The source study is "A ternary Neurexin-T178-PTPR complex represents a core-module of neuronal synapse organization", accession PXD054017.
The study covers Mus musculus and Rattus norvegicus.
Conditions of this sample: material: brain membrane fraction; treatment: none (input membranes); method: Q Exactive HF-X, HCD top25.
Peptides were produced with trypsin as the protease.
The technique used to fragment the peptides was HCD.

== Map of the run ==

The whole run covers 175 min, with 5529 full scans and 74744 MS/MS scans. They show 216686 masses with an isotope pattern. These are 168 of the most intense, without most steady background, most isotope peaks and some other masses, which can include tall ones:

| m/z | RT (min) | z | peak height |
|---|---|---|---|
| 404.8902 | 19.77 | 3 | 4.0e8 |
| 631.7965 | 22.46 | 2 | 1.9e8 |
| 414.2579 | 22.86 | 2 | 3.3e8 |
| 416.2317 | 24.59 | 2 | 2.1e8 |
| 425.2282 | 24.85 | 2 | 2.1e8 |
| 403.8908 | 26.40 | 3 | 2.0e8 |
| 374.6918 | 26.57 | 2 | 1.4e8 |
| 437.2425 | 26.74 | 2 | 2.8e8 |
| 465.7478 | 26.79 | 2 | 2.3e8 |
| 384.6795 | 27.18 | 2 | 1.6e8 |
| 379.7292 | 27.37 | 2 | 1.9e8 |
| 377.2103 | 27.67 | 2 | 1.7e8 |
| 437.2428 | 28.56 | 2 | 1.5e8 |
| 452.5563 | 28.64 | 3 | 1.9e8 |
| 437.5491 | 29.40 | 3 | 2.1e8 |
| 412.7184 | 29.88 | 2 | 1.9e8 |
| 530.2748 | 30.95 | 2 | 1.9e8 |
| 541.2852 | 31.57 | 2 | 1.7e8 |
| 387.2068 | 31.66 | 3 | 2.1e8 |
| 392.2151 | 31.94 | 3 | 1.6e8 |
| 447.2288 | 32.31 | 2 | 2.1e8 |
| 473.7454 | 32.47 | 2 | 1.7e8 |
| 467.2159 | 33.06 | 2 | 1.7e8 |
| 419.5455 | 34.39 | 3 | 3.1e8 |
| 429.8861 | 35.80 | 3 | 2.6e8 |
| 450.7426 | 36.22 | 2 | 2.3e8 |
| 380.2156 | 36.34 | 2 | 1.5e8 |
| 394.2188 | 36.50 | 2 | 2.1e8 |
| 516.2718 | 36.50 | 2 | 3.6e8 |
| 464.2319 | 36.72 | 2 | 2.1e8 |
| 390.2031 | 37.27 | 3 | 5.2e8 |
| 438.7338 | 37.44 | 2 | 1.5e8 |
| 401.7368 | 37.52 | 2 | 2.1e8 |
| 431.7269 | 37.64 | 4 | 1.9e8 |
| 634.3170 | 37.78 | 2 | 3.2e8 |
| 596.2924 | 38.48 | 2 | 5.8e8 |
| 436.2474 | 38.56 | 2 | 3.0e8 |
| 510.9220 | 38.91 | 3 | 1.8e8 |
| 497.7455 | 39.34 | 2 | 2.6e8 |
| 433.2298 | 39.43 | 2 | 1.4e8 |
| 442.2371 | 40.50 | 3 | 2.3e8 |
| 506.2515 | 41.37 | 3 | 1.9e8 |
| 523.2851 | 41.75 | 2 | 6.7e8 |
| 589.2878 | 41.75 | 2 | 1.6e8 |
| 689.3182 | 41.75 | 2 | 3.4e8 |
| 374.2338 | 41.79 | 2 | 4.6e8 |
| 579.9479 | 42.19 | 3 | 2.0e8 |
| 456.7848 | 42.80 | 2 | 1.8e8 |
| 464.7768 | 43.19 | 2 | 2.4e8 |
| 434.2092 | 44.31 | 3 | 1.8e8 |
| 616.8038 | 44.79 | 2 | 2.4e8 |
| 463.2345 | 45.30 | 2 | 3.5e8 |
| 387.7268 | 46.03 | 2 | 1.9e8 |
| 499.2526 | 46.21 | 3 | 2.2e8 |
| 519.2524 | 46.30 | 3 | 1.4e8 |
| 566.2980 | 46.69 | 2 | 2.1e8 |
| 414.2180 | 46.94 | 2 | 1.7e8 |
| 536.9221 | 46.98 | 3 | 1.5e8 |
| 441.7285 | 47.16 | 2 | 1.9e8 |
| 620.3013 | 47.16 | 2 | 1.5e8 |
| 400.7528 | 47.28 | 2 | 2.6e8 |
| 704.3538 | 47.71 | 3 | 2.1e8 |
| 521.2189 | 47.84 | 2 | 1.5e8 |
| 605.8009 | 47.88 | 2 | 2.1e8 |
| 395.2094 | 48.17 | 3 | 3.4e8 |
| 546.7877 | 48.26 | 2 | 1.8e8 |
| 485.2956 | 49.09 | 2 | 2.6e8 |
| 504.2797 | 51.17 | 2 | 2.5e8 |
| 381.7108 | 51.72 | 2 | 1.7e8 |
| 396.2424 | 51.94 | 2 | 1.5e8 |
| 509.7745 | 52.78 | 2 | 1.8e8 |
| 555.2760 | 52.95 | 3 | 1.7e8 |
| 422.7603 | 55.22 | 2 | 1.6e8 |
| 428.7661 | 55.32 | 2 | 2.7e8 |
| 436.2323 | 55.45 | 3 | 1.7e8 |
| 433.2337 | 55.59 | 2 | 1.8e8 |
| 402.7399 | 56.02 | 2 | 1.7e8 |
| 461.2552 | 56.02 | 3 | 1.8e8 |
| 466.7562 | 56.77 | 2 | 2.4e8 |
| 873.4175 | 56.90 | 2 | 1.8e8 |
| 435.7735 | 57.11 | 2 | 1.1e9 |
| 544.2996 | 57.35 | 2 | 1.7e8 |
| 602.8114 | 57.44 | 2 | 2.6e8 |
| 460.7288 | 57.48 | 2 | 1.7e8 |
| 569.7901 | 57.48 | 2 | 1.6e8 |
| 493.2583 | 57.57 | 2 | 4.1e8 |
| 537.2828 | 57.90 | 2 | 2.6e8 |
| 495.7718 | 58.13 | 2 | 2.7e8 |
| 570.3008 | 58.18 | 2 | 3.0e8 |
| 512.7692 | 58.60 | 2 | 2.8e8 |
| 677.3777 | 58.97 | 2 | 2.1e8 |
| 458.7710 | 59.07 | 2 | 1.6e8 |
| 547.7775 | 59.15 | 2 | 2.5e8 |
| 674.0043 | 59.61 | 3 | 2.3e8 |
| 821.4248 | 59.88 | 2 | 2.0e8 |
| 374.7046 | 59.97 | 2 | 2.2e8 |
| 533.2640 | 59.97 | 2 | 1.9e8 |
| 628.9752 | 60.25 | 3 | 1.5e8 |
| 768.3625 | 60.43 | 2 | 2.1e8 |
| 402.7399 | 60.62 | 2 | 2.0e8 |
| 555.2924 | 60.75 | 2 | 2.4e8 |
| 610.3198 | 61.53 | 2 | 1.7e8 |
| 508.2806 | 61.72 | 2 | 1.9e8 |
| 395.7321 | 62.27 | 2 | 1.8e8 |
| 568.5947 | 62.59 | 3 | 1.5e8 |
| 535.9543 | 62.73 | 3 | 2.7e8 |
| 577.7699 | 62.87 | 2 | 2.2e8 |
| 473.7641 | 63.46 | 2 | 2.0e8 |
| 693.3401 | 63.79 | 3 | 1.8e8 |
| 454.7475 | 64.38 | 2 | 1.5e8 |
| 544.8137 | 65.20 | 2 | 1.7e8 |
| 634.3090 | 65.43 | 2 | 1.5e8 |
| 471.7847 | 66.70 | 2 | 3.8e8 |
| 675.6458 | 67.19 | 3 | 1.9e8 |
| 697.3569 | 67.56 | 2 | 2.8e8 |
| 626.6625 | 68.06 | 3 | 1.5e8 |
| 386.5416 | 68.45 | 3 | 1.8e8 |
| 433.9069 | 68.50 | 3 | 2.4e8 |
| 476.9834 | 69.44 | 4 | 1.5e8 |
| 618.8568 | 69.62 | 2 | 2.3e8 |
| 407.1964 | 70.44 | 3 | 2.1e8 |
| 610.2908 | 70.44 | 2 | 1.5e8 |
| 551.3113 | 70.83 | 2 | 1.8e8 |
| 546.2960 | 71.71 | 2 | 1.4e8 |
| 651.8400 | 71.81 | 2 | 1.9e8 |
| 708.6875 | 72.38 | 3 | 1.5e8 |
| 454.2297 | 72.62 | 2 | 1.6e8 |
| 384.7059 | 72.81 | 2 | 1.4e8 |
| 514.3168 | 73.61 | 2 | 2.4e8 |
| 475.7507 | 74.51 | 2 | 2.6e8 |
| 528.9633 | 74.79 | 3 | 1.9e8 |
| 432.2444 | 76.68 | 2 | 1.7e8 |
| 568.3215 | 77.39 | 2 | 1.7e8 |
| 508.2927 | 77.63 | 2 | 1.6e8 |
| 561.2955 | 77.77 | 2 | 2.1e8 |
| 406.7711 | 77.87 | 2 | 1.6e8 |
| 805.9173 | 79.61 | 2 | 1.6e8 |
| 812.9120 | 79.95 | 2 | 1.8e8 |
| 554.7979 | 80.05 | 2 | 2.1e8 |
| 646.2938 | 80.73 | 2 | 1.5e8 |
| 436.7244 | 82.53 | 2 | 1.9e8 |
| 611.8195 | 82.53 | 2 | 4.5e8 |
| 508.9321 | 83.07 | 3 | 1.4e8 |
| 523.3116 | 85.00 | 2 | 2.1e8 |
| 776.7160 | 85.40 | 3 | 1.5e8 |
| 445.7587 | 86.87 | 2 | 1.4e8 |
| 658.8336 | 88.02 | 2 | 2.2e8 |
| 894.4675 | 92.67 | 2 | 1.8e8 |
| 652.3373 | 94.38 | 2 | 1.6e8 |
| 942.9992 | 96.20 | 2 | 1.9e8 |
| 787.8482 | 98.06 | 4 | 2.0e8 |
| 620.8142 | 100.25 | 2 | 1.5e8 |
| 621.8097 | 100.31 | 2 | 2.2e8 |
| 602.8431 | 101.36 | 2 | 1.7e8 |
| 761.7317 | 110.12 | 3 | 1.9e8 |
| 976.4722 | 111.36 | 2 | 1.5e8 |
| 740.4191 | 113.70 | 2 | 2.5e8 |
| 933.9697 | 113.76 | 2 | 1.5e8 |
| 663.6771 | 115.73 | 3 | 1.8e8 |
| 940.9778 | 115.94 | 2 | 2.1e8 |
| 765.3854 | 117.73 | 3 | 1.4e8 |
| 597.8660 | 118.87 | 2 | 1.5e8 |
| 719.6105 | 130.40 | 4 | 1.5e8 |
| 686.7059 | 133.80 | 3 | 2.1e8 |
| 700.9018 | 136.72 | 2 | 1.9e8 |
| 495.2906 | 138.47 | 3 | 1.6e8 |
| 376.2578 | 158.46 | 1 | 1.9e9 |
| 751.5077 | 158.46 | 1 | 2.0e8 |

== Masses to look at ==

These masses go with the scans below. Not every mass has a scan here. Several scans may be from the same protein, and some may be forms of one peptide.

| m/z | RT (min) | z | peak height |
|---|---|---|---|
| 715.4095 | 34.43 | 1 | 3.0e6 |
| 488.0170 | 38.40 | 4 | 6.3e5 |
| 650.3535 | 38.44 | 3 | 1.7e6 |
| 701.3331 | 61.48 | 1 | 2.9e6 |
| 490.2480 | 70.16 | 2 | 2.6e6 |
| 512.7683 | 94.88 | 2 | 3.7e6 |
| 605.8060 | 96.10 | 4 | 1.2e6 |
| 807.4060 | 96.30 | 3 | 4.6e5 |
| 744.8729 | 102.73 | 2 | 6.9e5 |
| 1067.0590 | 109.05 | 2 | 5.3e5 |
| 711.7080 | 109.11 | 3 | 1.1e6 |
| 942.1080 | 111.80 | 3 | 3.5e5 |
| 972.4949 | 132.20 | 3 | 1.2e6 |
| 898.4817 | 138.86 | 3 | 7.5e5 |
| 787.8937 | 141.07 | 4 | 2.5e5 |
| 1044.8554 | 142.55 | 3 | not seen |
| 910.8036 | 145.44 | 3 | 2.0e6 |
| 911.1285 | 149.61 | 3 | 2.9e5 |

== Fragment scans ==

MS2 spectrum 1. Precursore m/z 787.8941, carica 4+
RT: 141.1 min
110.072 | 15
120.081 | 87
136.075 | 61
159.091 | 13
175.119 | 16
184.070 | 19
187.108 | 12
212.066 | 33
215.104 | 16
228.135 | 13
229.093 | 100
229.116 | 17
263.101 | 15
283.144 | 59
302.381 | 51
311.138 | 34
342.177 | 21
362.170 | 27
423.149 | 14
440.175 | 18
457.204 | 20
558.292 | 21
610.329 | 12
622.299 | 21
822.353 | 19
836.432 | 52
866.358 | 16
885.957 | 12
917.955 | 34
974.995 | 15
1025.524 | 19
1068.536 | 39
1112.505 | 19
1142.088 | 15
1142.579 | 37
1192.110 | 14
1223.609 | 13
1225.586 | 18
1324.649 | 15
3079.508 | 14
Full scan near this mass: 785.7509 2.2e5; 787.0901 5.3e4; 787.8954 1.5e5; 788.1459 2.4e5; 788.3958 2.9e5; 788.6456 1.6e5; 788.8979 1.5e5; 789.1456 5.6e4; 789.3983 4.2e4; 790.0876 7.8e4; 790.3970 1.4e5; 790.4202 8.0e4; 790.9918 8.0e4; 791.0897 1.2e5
Peptide matches:
- NNIDVFYFSTLYPLHVLFVEDGKM[Oxidation]DR	almost certain, 99%
Marked peaks: 110.072 -> Imm-H | 120.081 -> Imm-F | 136.075 -> Imm-Y | 175.119 -> y1 | 187.108 -> internal DV-28 | 212.066 -> b2-17 | 215.104 -> internal DV | 228.135 -> internal NI | 229.093 -> b2 | 229.116 -> internal ID | 283.144 -> y4^2+ | 311.138 -> internal FY | 342.177 -> b3 | 362.170 -> internal DVF | 440.175 -> b4-17 | 457.204 -> b4 | 558.292 -> y5-64 | 622.299 -> y5 | 836.432 -> y14^2+ | 866.358 -> y7 | 885.957 -> y15-64^2+ | 917.955 -> y15^2+ | 1068.536 -> y18^2+ | 1112.505 -> y9 | 1142.088 -> b19^2+ | 1142.579 -> b19^2+ iso1 | 1223.609 -> y20^2+ | 1225.586 -> y10 | 1324.649 -> y11

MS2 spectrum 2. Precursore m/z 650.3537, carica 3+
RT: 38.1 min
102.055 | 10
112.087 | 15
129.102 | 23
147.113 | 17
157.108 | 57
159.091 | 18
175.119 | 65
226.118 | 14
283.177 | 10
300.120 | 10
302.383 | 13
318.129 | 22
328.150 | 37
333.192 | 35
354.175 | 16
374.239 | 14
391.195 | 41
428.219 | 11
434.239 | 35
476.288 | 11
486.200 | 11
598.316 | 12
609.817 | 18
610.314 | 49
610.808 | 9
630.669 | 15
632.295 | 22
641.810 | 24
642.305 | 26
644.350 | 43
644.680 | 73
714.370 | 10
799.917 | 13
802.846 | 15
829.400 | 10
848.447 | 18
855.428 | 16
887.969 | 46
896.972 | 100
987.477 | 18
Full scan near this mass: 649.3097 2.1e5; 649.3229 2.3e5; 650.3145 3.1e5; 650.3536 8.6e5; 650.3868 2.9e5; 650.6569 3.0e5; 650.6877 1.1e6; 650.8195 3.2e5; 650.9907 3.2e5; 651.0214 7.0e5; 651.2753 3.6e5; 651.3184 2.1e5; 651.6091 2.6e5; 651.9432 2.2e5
Peptide matches:
- RPPPPRPPQAPPSAAAADR	highly likely, 90%
Marked peaks: 112.087 -> Imm-R-17 | 157.108 -> y1-18 | 175.119 -> y1 | 226.118 -> internal PQ | 428.219 -> y9^2+ | 598.316 -> y18^3+ | 644.350 -> prec-18^3+ | 644.680 -> prec-17^3+ | 799.917 -> y16^2+ | 848.447 -> y17^2+ | 855.428 -> y9 | 887.969 -> b18^2+ | 896.972 -> y18^2+

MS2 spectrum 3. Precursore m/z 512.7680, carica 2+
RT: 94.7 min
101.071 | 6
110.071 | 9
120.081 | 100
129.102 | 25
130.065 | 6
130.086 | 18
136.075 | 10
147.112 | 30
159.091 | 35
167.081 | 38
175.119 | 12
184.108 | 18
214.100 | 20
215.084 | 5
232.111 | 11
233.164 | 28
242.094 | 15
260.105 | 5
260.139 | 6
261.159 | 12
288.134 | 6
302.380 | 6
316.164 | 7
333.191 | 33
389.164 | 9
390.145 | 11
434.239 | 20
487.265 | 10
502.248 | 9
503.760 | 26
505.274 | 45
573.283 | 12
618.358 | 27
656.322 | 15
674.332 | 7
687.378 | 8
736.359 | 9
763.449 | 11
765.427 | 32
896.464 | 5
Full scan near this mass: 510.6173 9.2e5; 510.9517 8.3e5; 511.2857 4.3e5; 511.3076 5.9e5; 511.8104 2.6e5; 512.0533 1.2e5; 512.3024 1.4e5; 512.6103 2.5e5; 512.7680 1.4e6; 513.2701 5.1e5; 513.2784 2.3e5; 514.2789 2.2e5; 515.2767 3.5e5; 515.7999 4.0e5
Peptide matches:
- QMFLATWK	almost certain, 99%
Marked peaks: 101.071 -> a1 | 120.081 -> Imm-F | 129.102 -> y1-18 | 130.086 -> y1-17 | 147.112 -> y1 | 159.091 -> Imm-W | 232.111 -> a2 | 233.164 -> internal FL-28 | 242.094 -> b2-18 | 260.105 -> b2 | 260.139 -> internal TW-28 | 261.159 -> internal FL | 288.134 -> internal TW | 316.164 -> y2-17 | 333.191 -> y2 | 389.164 -> b3-18 | 390.145 -> b3-17 | 434.239 -> y3 | 487.265 -> y4-18 | 502.248 -> b4-18 | 503.760 -> prec-18^2+ | 505.274 -> y4 | 573.283 -> b5-18 | 618.358 -> y5 | 674.332 -> b6-18 | 765.427 -> y6 | 896.464 -> y7

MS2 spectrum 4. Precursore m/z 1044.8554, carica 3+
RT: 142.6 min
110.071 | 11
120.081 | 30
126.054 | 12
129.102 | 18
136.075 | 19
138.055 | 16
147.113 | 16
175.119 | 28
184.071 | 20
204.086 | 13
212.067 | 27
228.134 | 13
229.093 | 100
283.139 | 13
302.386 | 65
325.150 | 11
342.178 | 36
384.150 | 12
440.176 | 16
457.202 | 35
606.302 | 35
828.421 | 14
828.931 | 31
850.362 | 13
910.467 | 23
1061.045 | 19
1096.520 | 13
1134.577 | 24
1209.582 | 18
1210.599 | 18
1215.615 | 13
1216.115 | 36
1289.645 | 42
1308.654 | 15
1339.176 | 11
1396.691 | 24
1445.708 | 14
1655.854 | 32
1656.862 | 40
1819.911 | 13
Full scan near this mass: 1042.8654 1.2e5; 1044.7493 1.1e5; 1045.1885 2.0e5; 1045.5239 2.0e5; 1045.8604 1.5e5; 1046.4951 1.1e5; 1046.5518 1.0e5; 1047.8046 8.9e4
Compared with scan 1, the neutral mass is about 16.00 Da lighter. The peaks in common include scan 1's b2, b3, b4 and y1. Moved by the same mass: that scan's y5 to 606.302, y7 to 850.362, y9 to 1096.520, y10 to 1209.582, y11 to 1308.654.
Peptide matches:
- NNIDVFYFSTLYPLHVLFVEDGKMDR	highly likely, 90%
Marked peaks: 110.071 -> Imm-H | 120.081 -> Imm-F | 136.075 -> Imm-Y | 175.119 -> y1 | 212.067 -> b2-17 | 228.134 -> internal NI | 229.093 -> b2 | 325.150 -> b3-17 | 342.178 -> b3 | 440.176 -> b4-17 | 457.202 -> b4 | 606.302 -> y5 | 828.421 -> y14^2+ | 850.362 -> y7 | 1096.520 -> y9 | 1209.582 -> y10 | 1210.599 -> y10 iso1 | 1215.615 -> y20^2+ | 1216.115 -> y20^2+ iso1 | 1308.654 -> y11 | 1445.708 -> y12 | 1655.854 -> y14 | 1656.862 -> y14 iso1

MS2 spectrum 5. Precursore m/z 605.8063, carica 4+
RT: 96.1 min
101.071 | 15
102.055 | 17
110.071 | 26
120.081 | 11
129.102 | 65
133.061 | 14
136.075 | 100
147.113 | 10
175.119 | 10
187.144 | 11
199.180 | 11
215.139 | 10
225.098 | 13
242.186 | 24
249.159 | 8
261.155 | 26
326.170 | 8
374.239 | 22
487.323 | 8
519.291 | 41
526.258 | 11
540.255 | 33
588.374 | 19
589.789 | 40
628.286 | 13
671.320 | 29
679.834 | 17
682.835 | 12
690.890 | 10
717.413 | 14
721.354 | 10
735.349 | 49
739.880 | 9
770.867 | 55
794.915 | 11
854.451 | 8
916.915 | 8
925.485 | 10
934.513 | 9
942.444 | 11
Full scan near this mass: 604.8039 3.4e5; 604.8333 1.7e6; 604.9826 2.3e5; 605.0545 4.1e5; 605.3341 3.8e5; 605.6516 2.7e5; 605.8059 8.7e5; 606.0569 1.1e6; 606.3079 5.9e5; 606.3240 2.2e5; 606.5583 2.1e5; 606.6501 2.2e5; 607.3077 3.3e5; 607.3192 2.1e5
Peptide matches:
- C[Propionamide]RAPEVSQHVYQAYETILKN	more likely than not, 70%
Marked peaks: 101.071 -> Imm-Q | 102.055 -> Imm-E | 110.071 -> Imm-H | 133.061 -> y1 | 136.075 -> Imm-Y | 187.144 -> internal TI-28 | 215.139 -> internal TI | 242.186 -> internal LK | 261.155 -> y2 | 326.170 -> internal PEV | 374.239 -> y3 | 487.323 -> y4 | 540.255 -> b9^2+ | 588.374 -> y5 | 589.789 -> b10^2+ | 628.286 -> b5 | 671.320 -> b11^2+ | 717.413 -> y6 | 735.349 -> b12^2+ | 739.880 -> y12^2+ | 770.867 -> b13^2+ | 794.915 -> y13-18^2+ | 916.915 -> b15^2+ | 942.444 -> b8

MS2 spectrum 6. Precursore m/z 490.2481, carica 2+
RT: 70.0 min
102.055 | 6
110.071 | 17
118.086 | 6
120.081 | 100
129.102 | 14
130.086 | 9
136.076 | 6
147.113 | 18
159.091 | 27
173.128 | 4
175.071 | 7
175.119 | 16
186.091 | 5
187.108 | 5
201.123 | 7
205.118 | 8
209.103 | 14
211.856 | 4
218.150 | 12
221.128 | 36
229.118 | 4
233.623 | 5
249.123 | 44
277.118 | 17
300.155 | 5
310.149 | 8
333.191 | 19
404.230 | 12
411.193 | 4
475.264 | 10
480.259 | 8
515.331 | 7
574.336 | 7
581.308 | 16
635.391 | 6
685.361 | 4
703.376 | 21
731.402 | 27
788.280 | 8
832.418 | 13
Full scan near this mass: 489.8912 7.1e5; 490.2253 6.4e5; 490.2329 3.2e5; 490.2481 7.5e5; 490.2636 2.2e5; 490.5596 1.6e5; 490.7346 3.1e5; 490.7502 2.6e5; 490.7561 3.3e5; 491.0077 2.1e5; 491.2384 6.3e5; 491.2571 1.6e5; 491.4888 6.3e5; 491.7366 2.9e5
Peptide matches:
- FEEVAWAK	almost certain, 99%
Marked peaks: 102.055 -> Imm-E | 120.081 -> Imm-F | 129.102 -> y1-18 | 130.086 -> y1-17 | 147.113 -> y1 | 159.091 -> Imm-W | 201.123 -> y2-17 | 218.150 -> y2 | 229.118 -> internal EV | 249.123 -> a2 | 277.118 -> b2 | 300.155 -> internal EVA | 404.230 -> y3 | 475.264 -> y4 | 574.336 -> y5 | 685.361 -> y6-18 | 703.376 -> y6 | 832.418 -> y7
Likely interfering peptide: AHTM[Oxidation]TDDVTFWK (3+), giving 209.103 -> b2 | 310.149 -> b3 | 333.191 -> y2 | 480.259 -> y3 | 581.308 -> y4 | 788.280 -> b7

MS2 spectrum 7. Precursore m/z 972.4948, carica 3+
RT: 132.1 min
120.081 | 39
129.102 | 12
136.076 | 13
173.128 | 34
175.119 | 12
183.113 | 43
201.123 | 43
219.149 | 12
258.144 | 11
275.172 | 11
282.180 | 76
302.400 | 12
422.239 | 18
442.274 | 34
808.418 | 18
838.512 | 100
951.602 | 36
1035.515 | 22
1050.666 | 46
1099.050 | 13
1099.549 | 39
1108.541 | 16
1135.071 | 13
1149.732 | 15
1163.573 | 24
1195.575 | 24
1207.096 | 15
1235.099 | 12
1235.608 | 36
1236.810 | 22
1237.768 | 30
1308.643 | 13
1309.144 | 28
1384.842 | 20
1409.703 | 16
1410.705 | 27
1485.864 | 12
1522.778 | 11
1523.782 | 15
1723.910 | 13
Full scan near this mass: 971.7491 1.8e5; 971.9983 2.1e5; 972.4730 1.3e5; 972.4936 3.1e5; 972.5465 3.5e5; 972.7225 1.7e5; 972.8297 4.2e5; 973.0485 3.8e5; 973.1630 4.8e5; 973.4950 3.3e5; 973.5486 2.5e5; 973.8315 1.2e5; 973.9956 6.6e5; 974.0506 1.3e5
Peptide matches:
- VTVFGSGAGASC[Carbamidomethyl]VSLLTLSHYSEGLFQK	highly likely, 90%
Marked peaks: 120.081 -> Imm-F | 129.102 -> y1-18 | 136.076 -> Imm-Y | 173.128 -> a2 | 183.113 -> b2-18 | 201.123 -> b2 | 258.144 -> y2-17 | 275.172 -> y2 | 282.180 -> b3-18 | 422.239 -> y3 | 808.418 -> y7 | 1099.050 -> y20^2+ | 1108.541 -> y9 | 1195.575 -> y10 | 1235.099 -> y24^2+ | 1308.643 -> y11 | 1409.703 -> y12 | 1410.705 -> y12 iso1 | 1522.778 -> y13 | 1523.782 -> y13 iso1

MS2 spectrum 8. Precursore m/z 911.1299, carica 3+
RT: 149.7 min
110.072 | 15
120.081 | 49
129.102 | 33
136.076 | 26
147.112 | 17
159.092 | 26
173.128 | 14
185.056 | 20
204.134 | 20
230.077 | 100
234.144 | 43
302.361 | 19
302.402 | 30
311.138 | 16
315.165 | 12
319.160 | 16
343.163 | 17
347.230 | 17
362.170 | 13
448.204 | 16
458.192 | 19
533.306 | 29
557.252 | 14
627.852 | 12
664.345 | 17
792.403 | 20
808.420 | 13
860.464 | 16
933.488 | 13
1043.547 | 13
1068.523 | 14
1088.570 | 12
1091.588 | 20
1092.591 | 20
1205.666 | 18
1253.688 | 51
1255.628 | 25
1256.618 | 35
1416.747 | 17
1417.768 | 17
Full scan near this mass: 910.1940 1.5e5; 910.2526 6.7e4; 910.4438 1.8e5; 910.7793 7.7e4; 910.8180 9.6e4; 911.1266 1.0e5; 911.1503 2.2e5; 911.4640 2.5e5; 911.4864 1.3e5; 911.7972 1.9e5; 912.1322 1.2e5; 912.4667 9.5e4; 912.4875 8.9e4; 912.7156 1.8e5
Peptide matches:
- N[Deamidated]NIDVFYFSTLYPLHVLFVEDGK	about even, 50%
- NN[Deamidated]IDVFYFSTLYPLHVLFVEDGK	about even, 45%
Marked peaks (best match): 110.072 -> Imm-H | 120.081 -> Imm-F | 129.102 -> y1-18 | 136.076 -> Imm-Y | 147.112 -> y1 | 204.134 -> y2 | 230.077 -> b2 | 311.138 -> internal FY | 315.165 -> a3 | 319.160 -> y3 | 343.163 -> b3 | 362.170 -> internal DVF | 448.204 -> y4 | 458.192 -> b4 | 557.252 -> b5 | 1043.547 -> y9 | 1253.688 -> y11 | 1255.628 -> b21-18^2+ | 1416.747 -> y12 | 1417.768 -> y12 iso1

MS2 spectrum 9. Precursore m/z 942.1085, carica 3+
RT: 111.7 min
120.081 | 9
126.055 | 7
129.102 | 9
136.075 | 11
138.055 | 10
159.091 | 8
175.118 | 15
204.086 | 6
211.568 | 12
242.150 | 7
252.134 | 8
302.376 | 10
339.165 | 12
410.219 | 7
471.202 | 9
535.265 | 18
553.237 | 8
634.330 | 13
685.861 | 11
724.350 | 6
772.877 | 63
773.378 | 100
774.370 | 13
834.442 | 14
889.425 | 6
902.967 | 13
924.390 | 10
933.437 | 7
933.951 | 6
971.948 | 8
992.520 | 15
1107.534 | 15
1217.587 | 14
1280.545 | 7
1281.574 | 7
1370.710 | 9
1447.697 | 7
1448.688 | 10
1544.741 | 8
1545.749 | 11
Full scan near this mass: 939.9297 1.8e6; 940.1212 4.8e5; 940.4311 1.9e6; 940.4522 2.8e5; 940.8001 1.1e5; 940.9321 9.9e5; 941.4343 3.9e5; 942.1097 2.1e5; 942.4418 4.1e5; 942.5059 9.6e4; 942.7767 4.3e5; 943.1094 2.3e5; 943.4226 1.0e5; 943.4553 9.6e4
Peptide matches:
- VGC[Carbamidomethyl]ATPDPGSPPGSPPGWDSASLVSC[Carbamidomethyl]LR	highly likely, 90%
Marked peaks: 129.102 -> a2 | 159.091 -> Imm-W | 175.118 -> y1 | 252.134 -> internal PPG | 339.165 -> internal PGSP | 471.202 -> b5-18 | 535.265 -> y4 | 553.237 -> internal PPGWD | 634.330 -> y5 | 724.350 -> y13^2+ | 772.877 -> y14^2+ | 773.378 -> y14^2+ iso1 | 834.442 -> y7 | 924.390 -> b10-18 | 933.437 -> y18-17^2+ | 933.951 -> y18-17^2+ iso1 | 992.520 -> y9 | 1107.534 -> y10 | 1280.545 -> b14 | 1447.697 -> y13 | 1448.688 -> y13 iso1 | 1544.741 -> y14 | 1545.749 -> y14 iso1

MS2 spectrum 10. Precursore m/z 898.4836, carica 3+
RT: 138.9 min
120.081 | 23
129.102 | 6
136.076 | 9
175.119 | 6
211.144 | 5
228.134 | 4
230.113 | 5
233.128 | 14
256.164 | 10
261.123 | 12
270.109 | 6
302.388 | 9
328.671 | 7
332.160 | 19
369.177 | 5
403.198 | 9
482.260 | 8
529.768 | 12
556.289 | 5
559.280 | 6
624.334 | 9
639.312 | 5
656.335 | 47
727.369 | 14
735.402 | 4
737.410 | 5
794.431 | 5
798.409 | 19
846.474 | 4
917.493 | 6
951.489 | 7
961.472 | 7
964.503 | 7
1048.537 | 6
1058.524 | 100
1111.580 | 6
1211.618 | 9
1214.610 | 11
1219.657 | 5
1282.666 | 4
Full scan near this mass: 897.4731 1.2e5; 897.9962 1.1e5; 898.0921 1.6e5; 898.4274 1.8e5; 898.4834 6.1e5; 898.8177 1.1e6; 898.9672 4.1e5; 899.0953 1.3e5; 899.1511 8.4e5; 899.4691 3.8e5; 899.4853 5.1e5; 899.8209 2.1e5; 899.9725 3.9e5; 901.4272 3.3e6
Peptide matches:
- AALPGDVLGPVTQFLGVPYAAPPTGER	almost certain, 99%
Marked peaks: 120.081 -> Imm-F | 136.076 -> Imm-Y | 175.119 -> y1 | 211.144 -> internal LP | 230.113 -> internal TQ | 233.128 -> internal PY-28 | 256.164 -> b3 | 261.123 -> internal PY | 270.109 -> internal PGD | 328.671 -> y6^2+ | 332.160 -> internal PYA | 369.177 -> internal PGDV | 403.198 -> internal PYAA | 482.260 -> internal PGDVL | 529.768 -> y10^2+ | 559.280 -> y5 | 624.334 -> b7 | 639.312 -> y6-17 | 656.335 -> y6 | 727.369 -> y7 | 737.410 -> b8 | 794.431 -> b9 | 798.409 -> y8 | 961.472 -> y9 | 1058.524 -> y10 | 1214.610 -> y12 | 1219.657 -> b13
Likely interfering peptide: GAVSSALYMAWLEALSK (2+), giving 228.134 -> b3 | 846.474 -> y7 | 1048.537 -> y9 | 1211.618 -> y10

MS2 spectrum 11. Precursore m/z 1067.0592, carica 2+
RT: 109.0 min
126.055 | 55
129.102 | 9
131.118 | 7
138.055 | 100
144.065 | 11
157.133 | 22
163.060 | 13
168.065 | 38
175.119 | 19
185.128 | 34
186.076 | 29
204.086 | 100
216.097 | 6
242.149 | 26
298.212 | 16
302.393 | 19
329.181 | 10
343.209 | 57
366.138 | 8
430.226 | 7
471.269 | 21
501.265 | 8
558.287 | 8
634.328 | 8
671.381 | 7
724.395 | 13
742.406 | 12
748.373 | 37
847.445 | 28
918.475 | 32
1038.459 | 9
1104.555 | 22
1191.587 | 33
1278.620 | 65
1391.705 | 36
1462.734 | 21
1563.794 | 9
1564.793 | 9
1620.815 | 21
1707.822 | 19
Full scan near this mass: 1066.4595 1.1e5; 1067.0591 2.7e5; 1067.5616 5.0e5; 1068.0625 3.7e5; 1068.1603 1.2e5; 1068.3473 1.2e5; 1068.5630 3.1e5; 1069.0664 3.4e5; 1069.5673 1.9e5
Peptide matches:
- AIIQSGTALSSWAVNYQPAR	almost certain, 99%
Marked peaks: 157.133 -> a2 | 175.119 -> y1 | 185.128 -> b2 | 216.097 -> internal QS | 242.149 -> internal IQ | 298.212 -> b3 | 329.181 -> internal IQS | 343.209 -> y3 | 471.269 -> y4 | 634.328 -> y5 | 724.395 -> b8-18 | 742.406 -> b8 | 748.373 -> y6 | 847.445 -> y7 | 918.475 -> y8 | 1104.555 -> y9 | 1191.587 -> y10 | 1278.620 -> y11 | 1391.705 -> y12 | 1462.734 -> y13 | 1563.794 -> y14 | 1564.793 -> y14 iso1 | 1620.815 -> y15

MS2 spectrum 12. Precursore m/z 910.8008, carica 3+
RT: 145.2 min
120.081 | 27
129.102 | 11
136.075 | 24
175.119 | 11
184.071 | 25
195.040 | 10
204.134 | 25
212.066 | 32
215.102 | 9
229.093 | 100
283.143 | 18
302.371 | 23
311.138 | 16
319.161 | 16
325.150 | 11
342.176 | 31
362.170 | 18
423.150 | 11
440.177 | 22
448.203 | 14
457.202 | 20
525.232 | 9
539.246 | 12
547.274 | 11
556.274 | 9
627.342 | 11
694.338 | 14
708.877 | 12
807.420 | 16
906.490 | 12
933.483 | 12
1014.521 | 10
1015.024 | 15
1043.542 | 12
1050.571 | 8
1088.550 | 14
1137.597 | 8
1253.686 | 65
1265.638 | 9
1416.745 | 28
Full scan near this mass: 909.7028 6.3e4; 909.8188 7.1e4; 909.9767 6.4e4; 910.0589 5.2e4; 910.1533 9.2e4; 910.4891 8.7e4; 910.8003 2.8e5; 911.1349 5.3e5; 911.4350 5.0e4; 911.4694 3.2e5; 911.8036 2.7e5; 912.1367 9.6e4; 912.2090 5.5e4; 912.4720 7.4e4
Relative to scan 4, the neutral mass is about 402.16 Da lighter. Shared peaks include that scan's b2, b3 and b4. Shifted by that mass: scan 4's y5 to 204.134 (y2 here), y7 to 448.203 (y4 here), y10 to 807.420 (y7 here), y11 to 906.490 (y8 here), y12 to 1043.542 (y9 here).
Peptide matches:
- NNIDVFYFSTLYPLHVLFVEDGK	almost certain, 99%
Marked peaks: 120.081 -> Imm-F | 129.102 -> y1-18 | 136.075 -> Imm-Y | 204.134 -> y2 | 212.066 -> b2-17 | 215.102 -> internal DV | 229.093 -> b2 | 283.143 -> internal FY-28 | 311.138 -> internal FY | 319.161 -> y3 | 325.150 -> b3-17 | 342.176 -> b3 | 362.170 -> internal DVF | 440.177 -> b4-17 | 448.203 -> y4 | 457.202 -> b4 | 525.232 -> internal DVFY | 539.246 -> b5-17 | 547.274 -> y5 | 556.274 -> b5 | 627.342 -> y11^2+ | 694.338 -> y6 | 708.877 -> y12^2+ | 807.420 -> y7 | 906.490 -> y8 | 1014.521 -> y17^2+ | 1015.024 -> y17^2+ iso1 | 1043.542 -> y9 | 1137.597 -> y19^2+ | 1253.686 -> y11 | 1416.745 -> y12

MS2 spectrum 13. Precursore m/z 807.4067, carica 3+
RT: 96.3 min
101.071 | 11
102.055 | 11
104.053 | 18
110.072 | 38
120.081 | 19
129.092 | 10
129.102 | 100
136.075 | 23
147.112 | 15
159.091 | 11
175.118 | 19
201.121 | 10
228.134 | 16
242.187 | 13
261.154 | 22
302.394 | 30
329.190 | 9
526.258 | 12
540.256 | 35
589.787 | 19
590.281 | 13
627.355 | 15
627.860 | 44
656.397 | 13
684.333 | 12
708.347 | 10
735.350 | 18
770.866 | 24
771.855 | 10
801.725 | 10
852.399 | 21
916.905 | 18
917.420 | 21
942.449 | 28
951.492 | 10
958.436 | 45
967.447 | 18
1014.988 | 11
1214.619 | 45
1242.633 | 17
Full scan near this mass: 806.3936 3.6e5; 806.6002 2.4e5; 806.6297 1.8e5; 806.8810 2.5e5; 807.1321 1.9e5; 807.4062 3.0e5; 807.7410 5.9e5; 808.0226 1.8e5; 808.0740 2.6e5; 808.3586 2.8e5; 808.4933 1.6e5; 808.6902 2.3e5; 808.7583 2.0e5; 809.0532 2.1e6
Peptide matches:
- C[Propionamide]RAPEVSQHVYQAYETILKN	less likely, 35%
Marked peaks: 101.071 -> Imm-Q | 102.055 -> Imm-E | 110.072 -> Imm-H | 136.075 -> Imm-Y | 242.187 -> internal LK | 261.154 -> y2 | 540.256 -> b9^2+ | 589.787 -> b10^2+ | 590.281 -> b10^2+ iso1 | 735.350 -> b12^2+ | 770.866 -> b13^2+ | 801.725 -> prec-17^3+ | 852.399 -> b14^2+ | 916.905 -> b15^2+ | 917.420 -> b15^2+ iso1 | 942.449 -> b8 | 958.436 -> b16-18^2+ | 967.447 -> b16^2+ | 1014.988 -> b17-18^2+ | 1242.633 -> y10

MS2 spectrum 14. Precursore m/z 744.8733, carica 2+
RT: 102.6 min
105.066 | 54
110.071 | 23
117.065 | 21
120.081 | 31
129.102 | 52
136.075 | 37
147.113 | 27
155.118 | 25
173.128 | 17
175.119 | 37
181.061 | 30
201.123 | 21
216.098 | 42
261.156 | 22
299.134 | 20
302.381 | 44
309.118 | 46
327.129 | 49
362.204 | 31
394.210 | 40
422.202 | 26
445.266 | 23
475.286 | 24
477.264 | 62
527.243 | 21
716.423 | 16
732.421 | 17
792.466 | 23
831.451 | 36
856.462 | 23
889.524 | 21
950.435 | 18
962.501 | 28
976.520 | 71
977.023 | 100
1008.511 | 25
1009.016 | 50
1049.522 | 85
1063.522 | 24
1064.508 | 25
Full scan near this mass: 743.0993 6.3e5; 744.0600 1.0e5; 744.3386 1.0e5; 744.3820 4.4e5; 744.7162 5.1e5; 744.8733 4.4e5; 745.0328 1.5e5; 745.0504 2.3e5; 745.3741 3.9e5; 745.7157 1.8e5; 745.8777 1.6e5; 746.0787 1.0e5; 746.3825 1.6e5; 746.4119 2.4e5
Peptide matches:
- [Gln->pyro-Glu]-QAGSISMDLQLTNK	almost certain, 99%
Marked peaks: 129.102 -> y1-18 | 147.113 -> y1 | 216.098 -> internal AGS | 261.156 -> y2 | 299.134 -> a4 | 309.118 -> b4-18 | 327.129 -> b4 | 362.204 -> y3 | 422.202 -> b5-18 | 475.286 -> y4 | 527.243 -> b6 | 716.423 -> y6 | 831.451 -> y7 | 962.501 -> y8 | 1049.522 -> y9

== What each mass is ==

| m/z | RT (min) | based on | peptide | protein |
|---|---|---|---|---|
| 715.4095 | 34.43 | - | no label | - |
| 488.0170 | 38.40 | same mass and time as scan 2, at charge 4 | RPPPPRPPQAPPSAAAADR | Nlgn4l |
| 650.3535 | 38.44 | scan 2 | RPPPPRPPQAPPSAAAADR | Nlgn4l |
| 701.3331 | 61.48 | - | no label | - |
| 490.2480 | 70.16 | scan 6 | FEEVAWAK | Nlgn4l |
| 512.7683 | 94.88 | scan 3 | QMFLATWK | Ap1b1 |
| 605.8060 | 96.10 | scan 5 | C[Propionamide]RAPEVSQHVYQAYETILKN (uncertain) | Ap1b1, if the peptide is right |
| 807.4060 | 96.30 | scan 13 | C[Propionamide]RAPEVSQHVYQAYETILKN (only a guess) | Ap1b1, if the peptide is right |
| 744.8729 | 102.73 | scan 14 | [Gln->pyro-Glu]-QAGSISMDLQLTNK | Ap1b1 |
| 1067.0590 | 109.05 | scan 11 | AIIQSGTALSSWAVNYQPAR | Nlgn4l |
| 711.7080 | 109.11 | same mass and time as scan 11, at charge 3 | AIIQSGTALSSWAVNYQPAR | Nlgn4l |
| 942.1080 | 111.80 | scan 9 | VGC[Carbamidomethyl]ATPDPGSPPGSPPGWDSASLVSC[Carbamidomethyl]LR | Nlgn4l |
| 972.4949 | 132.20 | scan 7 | VTVFGSGAGASC[Carbamidomethyl]VSLLTLSHYSEGLFQK | Nlgn4l |
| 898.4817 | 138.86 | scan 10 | AALPGDVLGPVTQFLGVPYAAPPTGER | Nlgn4l |
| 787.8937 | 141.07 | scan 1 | NNIDVFYFSTLYPLHVLFVEDGKM[Oxidation]DR | Ap1b1 |
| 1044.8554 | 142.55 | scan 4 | NNIDVFYFSTLYPLHVLFVEDGKMDR | Ap1b1 |
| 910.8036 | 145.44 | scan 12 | NNIDVFYFSTLYPLHVLFVEDGK | Ap1b1 |
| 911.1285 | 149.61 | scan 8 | N[Deamidated]NIDVFYFSTLYPLHVLFVEDGK (site uncertain) | Ap1b1 |

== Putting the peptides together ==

- Scans 1, 3, 4, 8, 12 and 14: 4 peptides of AP-1 complex subunit beta-1 (Ap1b1, O35643). These scans cover residues 738-751 and 815-848 of its 943 residues. Scans 5 and 13 may belong here too.
- Scans 2, 6, 7, 9, 10 and 11: 6 peptides of Neuroligin 4-like (Nlgn4l, B0F2B4). These scans cover residues 43-69, 257-304, 313-340, 627-634 and 795-813 of its 945 residues.